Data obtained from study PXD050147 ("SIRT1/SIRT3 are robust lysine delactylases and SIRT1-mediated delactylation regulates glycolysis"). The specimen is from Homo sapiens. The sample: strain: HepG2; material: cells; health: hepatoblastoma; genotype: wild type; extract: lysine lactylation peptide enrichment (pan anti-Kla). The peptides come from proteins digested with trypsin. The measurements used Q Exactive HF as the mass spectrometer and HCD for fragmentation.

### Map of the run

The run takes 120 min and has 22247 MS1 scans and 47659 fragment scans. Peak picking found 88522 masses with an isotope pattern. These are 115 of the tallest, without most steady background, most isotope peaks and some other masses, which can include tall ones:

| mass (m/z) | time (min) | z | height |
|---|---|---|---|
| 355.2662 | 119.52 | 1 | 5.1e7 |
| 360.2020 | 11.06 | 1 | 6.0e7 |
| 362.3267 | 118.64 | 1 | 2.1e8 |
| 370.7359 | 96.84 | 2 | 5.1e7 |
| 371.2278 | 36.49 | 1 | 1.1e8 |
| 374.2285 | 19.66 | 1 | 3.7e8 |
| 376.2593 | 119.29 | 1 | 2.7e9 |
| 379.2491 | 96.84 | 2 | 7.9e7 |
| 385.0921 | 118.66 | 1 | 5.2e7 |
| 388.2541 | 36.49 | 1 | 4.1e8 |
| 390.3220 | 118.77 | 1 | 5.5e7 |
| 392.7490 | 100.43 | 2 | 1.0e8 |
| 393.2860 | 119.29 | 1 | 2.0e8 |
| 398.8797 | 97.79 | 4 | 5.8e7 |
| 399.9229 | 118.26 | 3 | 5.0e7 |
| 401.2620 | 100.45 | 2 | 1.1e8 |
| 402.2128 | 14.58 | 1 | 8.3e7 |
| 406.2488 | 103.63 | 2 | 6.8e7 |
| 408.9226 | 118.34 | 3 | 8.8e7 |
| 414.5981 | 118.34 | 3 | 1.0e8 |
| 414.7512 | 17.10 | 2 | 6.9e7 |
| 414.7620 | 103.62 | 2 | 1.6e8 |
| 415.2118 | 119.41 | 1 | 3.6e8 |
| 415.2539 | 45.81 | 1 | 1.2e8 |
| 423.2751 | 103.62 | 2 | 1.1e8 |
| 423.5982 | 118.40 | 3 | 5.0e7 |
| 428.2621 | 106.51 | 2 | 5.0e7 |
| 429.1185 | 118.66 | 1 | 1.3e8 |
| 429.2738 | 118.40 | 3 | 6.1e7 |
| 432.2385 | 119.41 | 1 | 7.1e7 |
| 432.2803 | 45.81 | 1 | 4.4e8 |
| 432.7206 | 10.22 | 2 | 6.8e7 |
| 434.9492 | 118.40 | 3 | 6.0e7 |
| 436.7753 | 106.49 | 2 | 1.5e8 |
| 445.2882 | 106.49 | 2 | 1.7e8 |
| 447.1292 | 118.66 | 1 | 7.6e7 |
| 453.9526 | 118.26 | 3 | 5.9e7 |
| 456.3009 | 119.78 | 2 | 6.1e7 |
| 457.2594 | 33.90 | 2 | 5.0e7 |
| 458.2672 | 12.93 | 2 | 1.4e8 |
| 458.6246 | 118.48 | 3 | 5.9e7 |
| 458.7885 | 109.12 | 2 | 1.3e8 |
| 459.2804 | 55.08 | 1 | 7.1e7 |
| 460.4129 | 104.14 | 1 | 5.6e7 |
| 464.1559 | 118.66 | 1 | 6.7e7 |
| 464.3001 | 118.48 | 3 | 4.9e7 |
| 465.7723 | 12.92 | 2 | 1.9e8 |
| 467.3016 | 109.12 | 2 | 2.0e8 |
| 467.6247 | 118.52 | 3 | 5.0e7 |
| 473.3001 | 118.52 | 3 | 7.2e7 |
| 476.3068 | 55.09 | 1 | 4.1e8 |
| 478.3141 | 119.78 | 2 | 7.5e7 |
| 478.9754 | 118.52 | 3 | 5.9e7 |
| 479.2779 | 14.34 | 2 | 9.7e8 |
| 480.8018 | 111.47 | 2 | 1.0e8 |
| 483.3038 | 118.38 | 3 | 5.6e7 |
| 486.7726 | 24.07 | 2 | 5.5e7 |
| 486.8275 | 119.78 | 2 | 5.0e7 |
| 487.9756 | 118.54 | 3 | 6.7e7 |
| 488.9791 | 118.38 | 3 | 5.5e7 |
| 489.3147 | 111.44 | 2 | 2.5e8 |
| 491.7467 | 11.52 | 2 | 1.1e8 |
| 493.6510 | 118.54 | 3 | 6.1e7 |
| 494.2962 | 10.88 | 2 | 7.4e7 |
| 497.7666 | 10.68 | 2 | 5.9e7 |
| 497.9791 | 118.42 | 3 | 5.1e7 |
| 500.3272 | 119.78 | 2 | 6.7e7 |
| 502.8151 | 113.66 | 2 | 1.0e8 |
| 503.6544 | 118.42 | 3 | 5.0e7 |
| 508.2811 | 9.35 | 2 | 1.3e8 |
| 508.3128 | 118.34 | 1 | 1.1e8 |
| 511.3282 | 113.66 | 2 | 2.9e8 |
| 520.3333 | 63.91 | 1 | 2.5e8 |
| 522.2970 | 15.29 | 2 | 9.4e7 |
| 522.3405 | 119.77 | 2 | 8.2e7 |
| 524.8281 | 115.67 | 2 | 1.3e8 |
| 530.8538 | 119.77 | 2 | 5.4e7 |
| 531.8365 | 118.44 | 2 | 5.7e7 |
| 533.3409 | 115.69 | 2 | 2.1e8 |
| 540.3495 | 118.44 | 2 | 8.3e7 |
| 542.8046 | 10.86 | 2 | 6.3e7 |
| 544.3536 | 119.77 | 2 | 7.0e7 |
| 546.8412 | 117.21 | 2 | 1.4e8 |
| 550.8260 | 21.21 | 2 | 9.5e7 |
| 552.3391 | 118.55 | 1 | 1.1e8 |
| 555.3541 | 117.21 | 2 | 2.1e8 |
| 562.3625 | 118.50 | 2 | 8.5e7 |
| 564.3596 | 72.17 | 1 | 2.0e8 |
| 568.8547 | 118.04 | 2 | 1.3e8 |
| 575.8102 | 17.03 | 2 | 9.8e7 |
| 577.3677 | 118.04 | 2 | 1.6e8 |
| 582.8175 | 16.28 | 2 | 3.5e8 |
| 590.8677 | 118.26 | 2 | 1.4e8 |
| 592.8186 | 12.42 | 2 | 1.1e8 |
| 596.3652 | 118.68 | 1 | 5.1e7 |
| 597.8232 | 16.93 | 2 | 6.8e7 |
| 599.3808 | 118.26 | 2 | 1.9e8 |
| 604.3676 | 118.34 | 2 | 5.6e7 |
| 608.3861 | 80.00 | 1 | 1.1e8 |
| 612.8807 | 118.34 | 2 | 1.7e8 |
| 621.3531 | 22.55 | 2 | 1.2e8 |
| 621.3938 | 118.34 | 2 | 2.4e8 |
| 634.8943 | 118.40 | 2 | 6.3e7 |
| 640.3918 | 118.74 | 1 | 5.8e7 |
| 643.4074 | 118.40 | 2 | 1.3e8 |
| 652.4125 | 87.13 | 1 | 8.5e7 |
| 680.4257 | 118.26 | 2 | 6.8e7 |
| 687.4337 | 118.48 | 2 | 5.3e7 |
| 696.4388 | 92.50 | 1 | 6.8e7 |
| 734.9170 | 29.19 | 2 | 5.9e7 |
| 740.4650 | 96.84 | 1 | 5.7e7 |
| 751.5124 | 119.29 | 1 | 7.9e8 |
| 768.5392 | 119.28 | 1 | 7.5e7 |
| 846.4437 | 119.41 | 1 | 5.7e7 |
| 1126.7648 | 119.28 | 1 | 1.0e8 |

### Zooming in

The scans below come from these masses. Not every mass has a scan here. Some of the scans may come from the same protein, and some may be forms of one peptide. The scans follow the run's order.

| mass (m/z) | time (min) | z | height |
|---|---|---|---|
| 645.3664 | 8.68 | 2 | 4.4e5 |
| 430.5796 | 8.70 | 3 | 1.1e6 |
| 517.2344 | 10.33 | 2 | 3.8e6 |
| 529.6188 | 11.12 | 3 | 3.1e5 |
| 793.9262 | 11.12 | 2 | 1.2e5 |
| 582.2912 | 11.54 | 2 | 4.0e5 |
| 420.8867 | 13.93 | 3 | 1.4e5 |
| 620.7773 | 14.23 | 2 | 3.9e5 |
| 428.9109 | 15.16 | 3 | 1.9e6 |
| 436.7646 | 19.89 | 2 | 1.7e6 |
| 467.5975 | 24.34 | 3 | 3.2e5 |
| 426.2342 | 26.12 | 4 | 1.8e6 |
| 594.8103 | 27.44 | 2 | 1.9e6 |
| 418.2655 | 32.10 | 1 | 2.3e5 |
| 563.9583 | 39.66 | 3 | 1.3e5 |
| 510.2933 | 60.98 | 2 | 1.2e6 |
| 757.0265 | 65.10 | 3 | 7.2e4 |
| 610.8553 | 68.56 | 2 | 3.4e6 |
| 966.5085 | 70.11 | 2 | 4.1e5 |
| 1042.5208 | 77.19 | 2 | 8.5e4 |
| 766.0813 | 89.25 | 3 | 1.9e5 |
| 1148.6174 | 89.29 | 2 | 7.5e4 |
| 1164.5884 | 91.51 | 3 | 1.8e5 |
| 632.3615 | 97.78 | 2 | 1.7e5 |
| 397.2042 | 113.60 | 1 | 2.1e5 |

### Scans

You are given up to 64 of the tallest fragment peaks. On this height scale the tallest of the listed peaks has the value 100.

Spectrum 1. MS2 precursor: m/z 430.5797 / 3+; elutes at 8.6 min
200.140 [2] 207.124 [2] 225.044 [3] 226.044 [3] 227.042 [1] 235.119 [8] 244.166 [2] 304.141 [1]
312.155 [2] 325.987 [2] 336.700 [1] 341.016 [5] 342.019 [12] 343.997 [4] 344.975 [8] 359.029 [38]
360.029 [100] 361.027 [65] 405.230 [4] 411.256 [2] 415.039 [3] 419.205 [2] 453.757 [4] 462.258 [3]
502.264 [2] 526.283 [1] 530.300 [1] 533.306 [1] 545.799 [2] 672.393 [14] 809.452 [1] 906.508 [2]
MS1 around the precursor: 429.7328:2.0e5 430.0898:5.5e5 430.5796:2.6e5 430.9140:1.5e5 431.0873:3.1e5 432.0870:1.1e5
Ions assigned: 462.258 y3 +K(lac)DK, 672.393 y5 +PI, 336.700 y5(2+), 809.452 y6 +H, 405.230 y6(2+), 906.508 y7 +P, 453.757 y7(2+), 545.799 y9(2+) +PS, 200.140 b2 +AK
Ranked matches:
1. AKPSPHPIK(lac)DK [unlikely, 35%]
2. AKPSPHPIKDK(lac) [unlikely, 5%]
From: MYND-type zinc finger-containing chromatin reader ZMYND8 (ZMYND8, Q9ULU4), if the peptide is right

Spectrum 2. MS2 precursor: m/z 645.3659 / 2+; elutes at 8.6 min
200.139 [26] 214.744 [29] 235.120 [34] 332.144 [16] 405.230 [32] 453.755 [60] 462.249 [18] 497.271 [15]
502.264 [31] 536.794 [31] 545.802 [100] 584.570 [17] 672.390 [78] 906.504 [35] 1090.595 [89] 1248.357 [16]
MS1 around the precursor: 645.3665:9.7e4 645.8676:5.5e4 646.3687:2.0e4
Ions assigned: 462.249 y3 +KDK(lac), 672.390 y5 +PI, 405.230 y6(2+) +H, 906.504 y7 +P, 453.755 y7(2+), 497.271 y8(2+) +S, 1090.595 y9 +P, 545.802 y9(2+), 200.139 b2 +AK, 536.794 y9-18(2+), 235.120 int. PH
Ranked matches:
1. AKPSPHPIKDK(lac) [possible, 45%]
2. AKPSPHPIK(lac)DK [possible, 40%]
From: MYND-type zinc finger-containing chromatin reader ZMYND8 (ZMYND8, Q9ULU4)

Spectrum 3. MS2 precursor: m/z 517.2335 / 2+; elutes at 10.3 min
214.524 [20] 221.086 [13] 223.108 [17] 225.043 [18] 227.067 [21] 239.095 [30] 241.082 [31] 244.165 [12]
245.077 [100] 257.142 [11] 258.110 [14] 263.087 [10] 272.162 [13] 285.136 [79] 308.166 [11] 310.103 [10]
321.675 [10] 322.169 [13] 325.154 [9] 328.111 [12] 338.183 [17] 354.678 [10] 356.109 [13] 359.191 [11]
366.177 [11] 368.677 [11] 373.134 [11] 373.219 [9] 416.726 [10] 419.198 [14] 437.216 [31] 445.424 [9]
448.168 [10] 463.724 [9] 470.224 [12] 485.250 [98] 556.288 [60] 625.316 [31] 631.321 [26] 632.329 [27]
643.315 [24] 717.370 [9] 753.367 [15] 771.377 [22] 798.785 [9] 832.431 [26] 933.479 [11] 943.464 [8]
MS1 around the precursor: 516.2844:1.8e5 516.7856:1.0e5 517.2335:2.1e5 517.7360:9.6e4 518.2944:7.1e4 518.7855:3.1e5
Ions assigned: 263.087 y2 +ED, 285.136 b2 +FH, 485.250 b3 +K(lac), 556.288 b4 +A, 643.315 b5 +S, 322.169 b5(2+), 771.377 b6 +Q, 245.077 y2-18, 373.134 y3-18, 625.316 b5-18, 753.367 b6-18, 257.142 a2, 244.165 int. K(lac)A-28, 258.110 int. QE, 272.162 int. K(lac)A, 338.183 int. HK(lac), 359.191 int. K(lac)AS
Ranked matches:
1. FHK(lac)ASQED [probable, 90%]
From: Nucleolar protein 56 (NOP56, O00567)

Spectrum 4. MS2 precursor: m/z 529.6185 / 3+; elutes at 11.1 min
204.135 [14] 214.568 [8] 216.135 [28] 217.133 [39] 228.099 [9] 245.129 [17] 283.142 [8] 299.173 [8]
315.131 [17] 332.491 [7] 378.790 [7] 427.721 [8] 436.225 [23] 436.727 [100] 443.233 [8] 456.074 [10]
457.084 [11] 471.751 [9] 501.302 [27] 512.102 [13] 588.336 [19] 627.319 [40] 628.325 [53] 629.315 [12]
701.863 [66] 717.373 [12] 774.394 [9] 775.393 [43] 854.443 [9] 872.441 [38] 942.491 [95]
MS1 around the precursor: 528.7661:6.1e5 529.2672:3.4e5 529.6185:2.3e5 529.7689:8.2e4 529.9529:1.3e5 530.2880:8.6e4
Ions assigned: 204.135 y2 +GK, 501.302 y4 +PK(lac), 588.336 y5 +S, 717.373 y6 +E, 942.491 y8 +PQ, 471.751 y8(2+), 701.863 y13(2+), 628.325 b7-17
Ranked matches:
1. AIGSTSKPQESPK(lac)GK [unlikely, 35%]
From: DNA repair protein XRCC1 (XRCC1, P18887), if the peptide is right

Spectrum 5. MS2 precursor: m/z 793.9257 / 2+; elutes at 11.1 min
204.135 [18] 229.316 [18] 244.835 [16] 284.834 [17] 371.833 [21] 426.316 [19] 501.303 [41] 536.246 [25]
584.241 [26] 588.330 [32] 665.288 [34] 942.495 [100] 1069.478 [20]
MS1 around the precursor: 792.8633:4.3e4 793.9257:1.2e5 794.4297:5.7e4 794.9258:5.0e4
Ions assigned: 204.135 y2 +GK, 501.303 y4 +PK(lac), 588.330 y5 +S, 942.495 y8 +PQE
Ranked matches:
1. AIGSTSKPQESPK(lac)GK [possible, 40%]
From: DNA repair protein XRCC1 (XRCC1, P18887), if the peptide is right

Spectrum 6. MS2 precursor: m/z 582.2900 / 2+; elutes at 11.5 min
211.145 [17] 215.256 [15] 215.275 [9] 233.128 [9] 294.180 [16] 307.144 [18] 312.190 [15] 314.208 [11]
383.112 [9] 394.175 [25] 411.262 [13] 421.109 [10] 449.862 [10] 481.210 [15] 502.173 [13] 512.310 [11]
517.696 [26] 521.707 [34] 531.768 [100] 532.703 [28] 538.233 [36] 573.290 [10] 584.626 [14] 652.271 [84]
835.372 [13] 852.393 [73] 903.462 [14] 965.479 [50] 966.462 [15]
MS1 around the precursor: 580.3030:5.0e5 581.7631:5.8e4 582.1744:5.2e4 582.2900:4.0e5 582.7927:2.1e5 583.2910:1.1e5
Ions assigned: 307.144 y2 +C(cam)K, 394.175 y3 +S, 481.210 y4 +S, 538.233 y5 +G, 652.271 y6 +N, 852.393 y7 +K(lac), 965.479 y8 +L, 531.768 y9(2+) +P, 312.190 b3 +TPL, 512.310 b4 +K(lac), 835.372 y7-17, 294.180 b3-18, 573.290 prec-18(2+), 211.145 int. PL, 314.208 int. LK(lac), 411.262 int. PLK(lac)
Ranked matches:
1. TPLK(lac)NGSSC(cam)K [probable, 90%]
From: E3 ubiquitin-protein ligase UHRF2 (UHRF2, Q96PU4)

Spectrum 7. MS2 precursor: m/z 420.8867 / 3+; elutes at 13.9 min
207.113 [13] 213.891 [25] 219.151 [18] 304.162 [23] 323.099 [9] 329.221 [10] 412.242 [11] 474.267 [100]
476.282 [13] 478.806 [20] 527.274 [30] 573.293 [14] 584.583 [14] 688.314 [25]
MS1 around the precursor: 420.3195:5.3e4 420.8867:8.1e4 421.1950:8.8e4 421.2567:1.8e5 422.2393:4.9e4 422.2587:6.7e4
Ions assigned: 304.162 y2 +ER, 474.267 y4 +GI, 329.221 b2 +KK(lac), 573.293 b4 +ED, 688.314 b5 +D
Ranked matches:
1. KK(lac)EDDVGIER [possible, 50%]
2. K(lac)KEDDVGIER [possible, 40%]
From: Zinc finger CCCH domain-containing protein 13 (ZC3H13, Q5T200)

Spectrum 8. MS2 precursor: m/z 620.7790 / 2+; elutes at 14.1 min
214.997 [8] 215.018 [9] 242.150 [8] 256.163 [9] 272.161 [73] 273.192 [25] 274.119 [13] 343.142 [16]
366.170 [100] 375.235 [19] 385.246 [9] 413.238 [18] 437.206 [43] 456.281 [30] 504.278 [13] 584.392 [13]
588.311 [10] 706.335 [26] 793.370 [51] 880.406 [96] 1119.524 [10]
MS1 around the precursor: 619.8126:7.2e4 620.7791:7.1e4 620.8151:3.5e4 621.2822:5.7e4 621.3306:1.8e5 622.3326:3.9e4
Ions assigned: 375.235 y2 +K(lac)R, 504.278 y3 +E, 706.335 y5 +SD, 793.370 y6 +S, 880.406 y7 +S, 343.142 b3-18
Ranked matches:
1. SSWSSSDEK(lac)R [likely, 75%]
From: MYND-type zinc finger-containing chromatin reader ZMYND8 (ZMYND8, Q9ULU4), if the peptide is right

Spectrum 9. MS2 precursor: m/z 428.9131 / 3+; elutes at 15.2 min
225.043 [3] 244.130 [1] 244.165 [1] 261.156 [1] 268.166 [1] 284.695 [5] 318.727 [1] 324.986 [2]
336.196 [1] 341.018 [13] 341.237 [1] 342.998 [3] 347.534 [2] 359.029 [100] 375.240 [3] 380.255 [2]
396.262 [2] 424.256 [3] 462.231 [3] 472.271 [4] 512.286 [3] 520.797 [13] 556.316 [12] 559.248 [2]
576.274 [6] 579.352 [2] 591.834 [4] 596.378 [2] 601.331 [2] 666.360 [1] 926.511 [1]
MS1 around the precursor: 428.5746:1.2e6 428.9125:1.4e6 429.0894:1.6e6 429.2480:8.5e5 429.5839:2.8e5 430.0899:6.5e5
Ions assigned: 261.156 y2 +NK, 462.231 y4 +SN, 576.274 y5 +N, 596.378 b5, 244.130 y2-17, 559.248 y5-17, 579.352 b5-17
Ranked matches:
1. K(lac)KPGLLNSNNK [unlikely, 25%]
2. KK(lac)PGLLNSNNK [unlikely, 10%]
From: MYND-type zinc finger-containing chromatin reader ZMYND8 (ZMYND8, Q9ULU4), if the peptide is right

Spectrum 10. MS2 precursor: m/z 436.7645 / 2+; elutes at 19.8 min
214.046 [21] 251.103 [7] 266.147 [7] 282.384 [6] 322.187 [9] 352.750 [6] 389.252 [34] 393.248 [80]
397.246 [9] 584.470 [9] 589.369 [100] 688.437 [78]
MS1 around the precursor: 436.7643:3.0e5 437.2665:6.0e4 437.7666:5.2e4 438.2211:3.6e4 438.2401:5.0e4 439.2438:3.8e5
Ions assigned: 389.252 y3 +TIR, 589.369 y4 +K(lac), 688.437 y5 +V, 393.248 y6(2+) +P, 266.147 b3-18, 397.246 int. PVK(lac)
Ranked matches:
1. SPVK(lac)TIR [likely, 75%]
From: Casein kinase II subunit beta (CSNK2B, P67870), if the peptide is right

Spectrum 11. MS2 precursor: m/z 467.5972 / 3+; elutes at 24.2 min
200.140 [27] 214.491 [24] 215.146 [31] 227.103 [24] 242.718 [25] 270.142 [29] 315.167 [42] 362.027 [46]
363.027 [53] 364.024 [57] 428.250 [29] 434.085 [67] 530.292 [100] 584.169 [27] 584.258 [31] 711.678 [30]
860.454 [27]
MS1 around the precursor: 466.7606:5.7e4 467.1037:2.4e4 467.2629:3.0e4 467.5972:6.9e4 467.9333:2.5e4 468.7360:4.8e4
Ions assigned: nothing assigned
Ranked matches: unassigned

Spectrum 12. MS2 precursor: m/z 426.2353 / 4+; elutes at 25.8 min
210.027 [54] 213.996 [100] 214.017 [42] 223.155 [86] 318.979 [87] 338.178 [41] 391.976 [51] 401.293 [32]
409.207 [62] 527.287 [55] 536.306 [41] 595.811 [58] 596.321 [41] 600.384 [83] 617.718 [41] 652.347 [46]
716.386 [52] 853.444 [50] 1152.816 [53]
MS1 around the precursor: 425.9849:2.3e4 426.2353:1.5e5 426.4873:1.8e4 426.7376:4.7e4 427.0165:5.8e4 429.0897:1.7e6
Ions assigned: 716.386 y5, 853.444 y6 +H, 527.287 y7(2+) +K(lac), 595.811 y8(2+) +H, 652.347 y9(2+) +I
Ranked matches:
1. TPTVIHK(lac)HYQIHR [possible, 40%]
From: GTP-binding protein 4 (GTPBP4, Q9BZE4), if the peptide is right

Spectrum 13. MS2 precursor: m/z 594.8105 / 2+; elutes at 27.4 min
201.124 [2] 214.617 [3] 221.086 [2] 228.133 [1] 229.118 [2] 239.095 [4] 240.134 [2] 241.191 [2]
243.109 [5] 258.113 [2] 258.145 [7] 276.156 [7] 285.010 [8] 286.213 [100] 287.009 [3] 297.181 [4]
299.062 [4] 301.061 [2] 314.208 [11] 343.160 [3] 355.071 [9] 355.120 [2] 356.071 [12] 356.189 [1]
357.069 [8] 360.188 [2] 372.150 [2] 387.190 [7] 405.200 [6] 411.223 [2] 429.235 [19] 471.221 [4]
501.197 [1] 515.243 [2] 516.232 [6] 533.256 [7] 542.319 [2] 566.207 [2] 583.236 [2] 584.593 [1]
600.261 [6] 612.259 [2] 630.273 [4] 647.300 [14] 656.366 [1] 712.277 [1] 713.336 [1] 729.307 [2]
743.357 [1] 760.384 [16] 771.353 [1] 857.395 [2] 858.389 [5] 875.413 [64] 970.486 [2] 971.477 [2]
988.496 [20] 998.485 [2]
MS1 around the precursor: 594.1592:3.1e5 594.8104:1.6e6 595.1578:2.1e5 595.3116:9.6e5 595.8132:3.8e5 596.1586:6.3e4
Ions assigned: 276.156 y2 +EK, 405.200 y3 +E, 533.256 y4 +Q, 647.300 y5 +N, 760.384 y6 +L, 875.413 y7 +D, 988.496 y8 +L, 314.208 b2 +K(lac)L, 429.235 b3 +D, 542.319 b4 +L, 656.366 b5 +N, 258.145 y2-18, 387.190 y3-18, 515.243 y4-18, 516.232 y4-17, 630.273 y5-17, 743.357 y6-17, 857.395 y7-18, 858.389 y7-17, 970.486 y8-18, 971.477 y8-17, 297.181 b2-17, 411.223 b3-18, 286.213 a2, 201.124 int. LD-28, 228.133 int. LN, 229.118 int. LD, 243.109 int. NQ, 343.160 int. DLN, 372.150 int. NQE, 471.221 int. DLNQ, 501.197 int. NQEE
Ranked matches:
1. K(lac)LDLNQEEK [probable, 90%]
From: DNA repair protein XRCC1 (XRCC1, P18887)

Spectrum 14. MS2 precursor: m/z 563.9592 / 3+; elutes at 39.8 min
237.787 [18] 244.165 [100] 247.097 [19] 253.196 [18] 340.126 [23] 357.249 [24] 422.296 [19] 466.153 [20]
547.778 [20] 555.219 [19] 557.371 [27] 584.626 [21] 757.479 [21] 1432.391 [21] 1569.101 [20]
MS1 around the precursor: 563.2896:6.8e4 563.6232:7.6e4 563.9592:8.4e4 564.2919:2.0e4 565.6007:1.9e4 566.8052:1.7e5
Ions assigned: 244.165 y2 +PK, 357.249 y3 +L, 557.371 y5 +SL, 757.479 y6 +K(lac), 340.126 b3 +SDH, 555.219 b5 +NT
Ranked matches:
1. SDHNTSTSTK(lac)SLLPK via the M+2 peak [possible, 40%]
From: MYND-type zinc finger-containing chromatin reader ZMYND8 (ZMYND8, Q9ULU4), if the peptide is right

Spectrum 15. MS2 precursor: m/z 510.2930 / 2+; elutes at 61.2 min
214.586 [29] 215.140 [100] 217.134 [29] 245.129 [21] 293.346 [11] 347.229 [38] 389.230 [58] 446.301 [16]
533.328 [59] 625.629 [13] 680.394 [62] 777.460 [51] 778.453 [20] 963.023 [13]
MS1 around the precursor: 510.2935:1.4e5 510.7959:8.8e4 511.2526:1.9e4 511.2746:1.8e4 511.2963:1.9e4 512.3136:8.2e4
Ions assigned: 347.229 y2 +K(lac)K, 446.301 y3 +V, 533.328 y4 +S, 680.394 y5 +F, 777.460 y6 +P, 389.230 y6(2+), 215.140 a2, 217.134 int. PF-28, 245.129 int. PF
Ranked matches:
1. EIPFSVK(lac)K [likely, 65%]
2. EIPFSVKK(lac) [unlikely, 10%]
From: MYND-type zinc finger-containing chromatin reader ZMYND8 (ZMYND8, Q9ULU4), if the peptide is right

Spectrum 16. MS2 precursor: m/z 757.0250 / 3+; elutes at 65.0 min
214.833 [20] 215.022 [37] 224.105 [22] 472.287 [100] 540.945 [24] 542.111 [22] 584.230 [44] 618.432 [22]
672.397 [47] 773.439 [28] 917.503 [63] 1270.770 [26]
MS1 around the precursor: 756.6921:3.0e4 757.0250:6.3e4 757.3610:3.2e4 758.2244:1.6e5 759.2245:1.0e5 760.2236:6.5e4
Ions assigned: 472.287 y3 +PK(lac)R, 672.397 y5 +SI, 773.439 y6 +T, 917.503 y8 +GS
Ranked matches:
1. EELM(ox)SSDLEETAGSTSIPK(lac)R via the M+1 peak [possible, 40%]
From: Nucleolar protein 56 (NOP56, O00567), if the peptide is right

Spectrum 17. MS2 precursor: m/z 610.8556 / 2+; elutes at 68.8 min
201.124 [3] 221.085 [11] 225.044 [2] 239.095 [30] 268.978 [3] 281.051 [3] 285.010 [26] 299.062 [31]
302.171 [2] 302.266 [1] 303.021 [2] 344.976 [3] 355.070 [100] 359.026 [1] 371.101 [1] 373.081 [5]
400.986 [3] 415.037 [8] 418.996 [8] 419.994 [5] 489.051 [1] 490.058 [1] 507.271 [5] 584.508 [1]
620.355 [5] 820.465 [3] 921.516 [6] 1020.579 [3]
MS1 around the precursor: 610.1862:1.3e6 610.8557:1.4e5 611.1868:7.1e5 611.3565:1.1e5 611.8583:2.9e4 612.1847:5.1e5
Ions assigned: 507.271 y4, 620.355 y5 +L, 820.465 y6 +K(lac), 921.516 y7 +T, 1020.579 y8 +V, 201.124 b2 +VT, 302.171 y5-17(2+)
Ranked matches:
1. VTVTK(lac)LGQFR [possible, 40%]
From: DNA repair protein XRCC1 (XRCC1, P18887), if the peptide is right

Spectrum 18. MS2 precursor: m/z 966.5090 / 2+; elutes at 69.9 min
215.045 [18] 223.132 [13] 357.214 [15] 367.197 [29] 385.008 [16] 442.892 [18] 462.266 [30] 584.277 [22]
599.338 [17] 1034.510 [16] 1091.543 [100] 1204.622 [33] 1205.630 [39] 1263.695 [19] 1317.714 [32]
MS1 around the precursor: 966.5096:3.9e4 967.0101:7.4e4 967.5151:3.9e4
Ions assigned: 462.266 y3 +SK(lac)R, 1034.510 y9, 1091.543 y10 +G, 1204.622 y11 +L, 1317.714 y12 +L, 1205.630 y11 13C
Ranked matches:
1. ETPSSILLGSNQGSVSK(lac)R [possible, 40%]
From: a variant or close relative of MYND-type zinc finger-containing chromatin reader ZMYND8 (ZMYND8, Q9ULU4), if the peptide is right

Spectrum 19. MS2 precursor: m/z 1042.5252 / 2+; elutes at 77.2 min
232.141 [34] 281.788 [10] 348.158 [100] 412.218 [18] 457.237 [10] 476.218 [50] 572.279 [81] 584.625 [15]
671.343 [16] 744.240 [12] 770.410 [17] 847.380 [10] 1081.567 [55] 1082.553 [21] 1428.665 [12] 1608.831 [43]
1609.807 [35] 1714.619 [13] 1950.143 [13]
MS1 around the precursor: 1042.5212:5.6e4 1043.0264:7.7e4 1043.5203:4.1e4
Ions assigned: 232.141 y2 +GR, 572.279 y5 +PQD, 671.343 y6 +V, 770.410 y7 +V, 1081.567 y10 +PVD, 1608.831 y15, 348.158 b2 +M(ox)K(lac), 476.218 b3 +Q, 1609.807 b14, 412.218 b3-64
Ranked matches:
1. M(ox)K(lac)QPLTTDPVDVVPQDGR [possible, 40%]
From: MYND-type zinc finger-containing chromatin reader ZMYND8 (ZMYND8, Q9ULU4), if the peptide is right

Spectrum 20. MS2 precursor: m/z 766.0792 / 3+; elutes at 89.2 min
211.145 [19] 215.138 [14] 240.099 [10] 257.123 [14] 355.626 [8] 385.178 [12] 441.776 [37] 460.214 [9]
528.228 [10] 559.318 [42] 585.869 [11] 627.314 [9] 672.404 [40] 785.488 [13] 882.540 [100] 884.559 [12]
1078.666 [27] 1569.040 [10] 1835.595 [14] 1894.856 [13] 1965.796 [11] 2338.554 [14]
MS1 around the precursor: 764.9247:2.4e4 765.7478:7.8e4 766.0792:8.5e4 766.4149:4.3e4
Ions assigned: 559.318 y4, 672.404 y5 +I, 785.488 y6 +L, 882.540 y7 +P, 441.776 y7(2+), 1078.666 y9 +PV, 528.228 b5-18, 215.138 a2, 211.145 int. PL, 257.123 int. QQ
Ranked matches:
1. ELSESVQQQSTPVPLISPK(lac)R via the M+1 peak [possible, 40%]
From: MYND-type zinc finger-containing chromatin reader ZMYND8 (ZMYND8, Q9ULU4), if the peptide is right

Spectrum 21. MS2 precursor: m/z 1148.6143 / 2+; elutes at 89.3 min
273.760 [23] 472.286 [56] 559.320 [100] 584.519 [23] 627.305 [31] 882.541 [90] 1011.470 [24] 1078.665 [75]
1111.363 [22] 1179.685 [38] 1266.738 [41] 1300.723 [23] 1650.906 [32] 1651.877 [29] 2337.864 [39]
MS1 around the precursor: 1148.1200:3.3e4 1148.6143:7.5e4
Ions assigned: 472.286 y3 +PK(lac)R, 559.320 y4 +S, 882.541 y7 +PLI, 1078.665 y9 +PV, 1266.738 y11 +ST, 1650.906 y14 +QQQ, 627.305 b6-18, 1011.470 b9-18
Ranked matches:
1. ELSESVQQQSTPVPLISPK(lac)R via the M+1 peak [possible, 40%]
From: MYND-type zinc finger-containing chromatin reader ZMYND8 (ZMYND8, Q9ULU4), if the peptide is right

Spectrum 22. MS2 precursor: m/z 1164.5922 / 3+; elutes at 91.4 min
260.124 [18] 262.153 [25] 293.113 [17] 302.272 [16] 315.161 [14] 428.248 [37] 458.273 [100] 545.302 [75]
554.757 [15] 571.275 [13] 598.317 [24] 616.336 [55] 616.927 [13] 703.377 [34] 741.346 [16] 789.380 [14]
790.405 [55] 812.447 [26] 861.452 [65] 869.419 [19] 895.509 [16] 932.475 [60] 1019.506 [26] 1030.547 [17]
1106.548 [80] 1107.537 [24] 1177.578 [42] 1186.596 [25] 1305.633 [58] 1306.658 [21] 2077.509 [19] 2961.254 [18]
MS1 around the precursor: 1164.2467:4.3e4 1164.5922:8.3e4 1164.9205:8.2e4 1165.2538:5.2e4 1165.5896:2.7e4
Ions assigned: 262.153 y2 +SR, 458.273 y4 +PV, 545.302 y5 +S, 703.377 y7 +SA, 790.405 y8 +S, 861.452 y9 +A, 932.475 y10 +A, 1019.506 y11 +S, 1106.548 y12 +S, 1177.578 y13 +A, 1305.633 y14 +Q, 428.248 b3 +INK(lac), 616.336 b5 +TS, 812.447 b7 +PV, 1186.596 b11, 598.317 b5-18, 789.380 b16-18(2+), 1306.658 b27-18(2+), 260.124 int. TAS, 571.275 int. PVTASD
Ranked matches:
1. INK(lac)TSPVTASDPAGPSYAAATLQASSAASSASPVSR via the M+1 peak [possible, 40%]
From: DNA repair protein XRCC1 (XRCC1, P18887), if the peptide is right

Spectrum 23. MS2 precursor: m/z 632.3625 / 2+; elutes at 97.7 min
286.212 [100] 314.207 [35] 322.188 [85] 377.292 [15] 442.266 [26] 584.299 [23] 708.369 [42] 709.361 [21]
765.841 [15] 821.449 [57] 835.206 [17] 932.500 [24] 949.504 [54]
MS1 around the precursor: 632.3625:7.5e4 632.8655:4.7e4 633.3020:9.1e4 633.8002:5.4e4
Ions assigned: 322.188 y2 +FR, 708.369 y6, 821.449 y7 +L, 949.504 y8 +Q, 314.207 b2 +K(lac)L, 442.266 b3 +Q, 286.212 a2
Ranked matches:
1. K(lac)LQLSLADFR via the M+1 peak [possible, 40%]
From: Pescadillo homolog (PES1, O00541), if the peptide is right

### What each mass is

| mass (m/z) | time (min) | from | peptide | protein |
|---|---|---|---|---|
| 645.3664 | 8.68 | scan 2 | AKPSPHPIKDK(lac) (site uncertain) | ZMYND8 |
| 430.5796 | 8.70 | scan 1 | AKPSPHPIK(lac)DK (only a guess) | ZMYND8, if the peptide is right |
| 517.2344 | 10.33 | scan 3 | FHK(lac)ASQED | NOP56 |
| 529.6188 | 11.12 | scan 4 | AIGSTSKPQESPK(lac)GK (only a guess) | XRCC1, if the peptide is right |
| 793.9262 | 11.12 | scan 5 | AIGSTSKPQESPK(lac)GK (only a guess) | XRCC1, if the peptide is right |
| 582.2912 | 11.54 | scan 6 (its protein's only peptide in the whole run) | TPLK(lac)NGSSC(cam)K | UHRF2 (rests on one peptide) |
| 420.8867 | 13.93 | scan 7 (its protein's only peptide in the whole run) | KK(lac)EDDVGIER (site uncertain) | ZC3H13 (rests on one peptide) |
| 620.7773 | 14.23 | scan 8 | SSWSSSDEK(lac)R (uncertain) | ZMYND8, if the peptide is right |
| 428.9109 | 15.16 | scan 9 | K(lac)KPGLLNSNNK (only a guess) | ZMYND8, if the peptide is right |
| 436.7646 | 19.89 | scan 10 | SPVK(lac)TIR (uncertain) | CSNK2B, if the peptide is right |
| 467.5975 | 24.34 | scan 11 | no label | - |
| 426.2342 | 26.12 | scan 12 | TPTVIHK(lac)HYQIHR (only a guess) | GTPBP4, if the peptide is right |
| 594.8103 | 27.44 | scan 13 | K(lac)LDLNQEEK | XRCC1 |
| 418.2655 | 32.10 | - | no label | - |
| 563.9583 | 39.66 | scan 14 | SDHNTSTSTK(lac)SLLPK via the M+2 peak (only a guess) | ZMYND8, if the peptide is right |
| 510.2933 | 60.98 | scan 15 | EIPFSVK(lac)K (uncertain) | ZMYND8, if the peptide is right |
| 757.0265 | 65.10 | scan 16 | EELM(ox)SSDLEETAGSTSIPK(lac)R via the M+1 peak (only a guess) | NOP56, if the peptide is right |
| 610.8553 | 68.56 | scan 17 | VTVTK(lac)LGQFR (only a guess) | XRCC1, if the peptide is right |
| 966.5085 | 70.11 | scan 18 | ETPSSILLGSNQGSVSK(lac)R (only a guess) | a variant or close relative of ZMYND8, if the peptide is right |
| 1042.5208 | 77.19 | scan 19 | M(ox)K(lac)QPLTTDPVDVVPQDGR (only a guess) | ZMYND8, if the peptide is right |
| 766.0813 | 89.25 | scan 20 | ELSESVQQQSTPVPLISPK(lac)R via the M+1 peak (only a guess) | ZMYND8, if the peptide is right |
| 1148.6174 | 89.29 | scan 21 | ELSESVQQQSTPVPLISPK(lac)R via the M+1 peak (only a guess) | ZMYND8, if the peptide is right |
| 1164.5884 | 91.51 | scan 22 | INK(lac)TSPVTASDPAGPSYAAATLQASSAASSASPVSR via the M+1 peak (only a guess) | XRCC1, if the peptide is right |
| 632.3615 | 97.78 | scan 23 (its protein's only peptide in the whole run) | K(lac)LQLSLADFR via the M+1 peak (only a guess) | PES1, if the peptide is right (rests on one peptide) |
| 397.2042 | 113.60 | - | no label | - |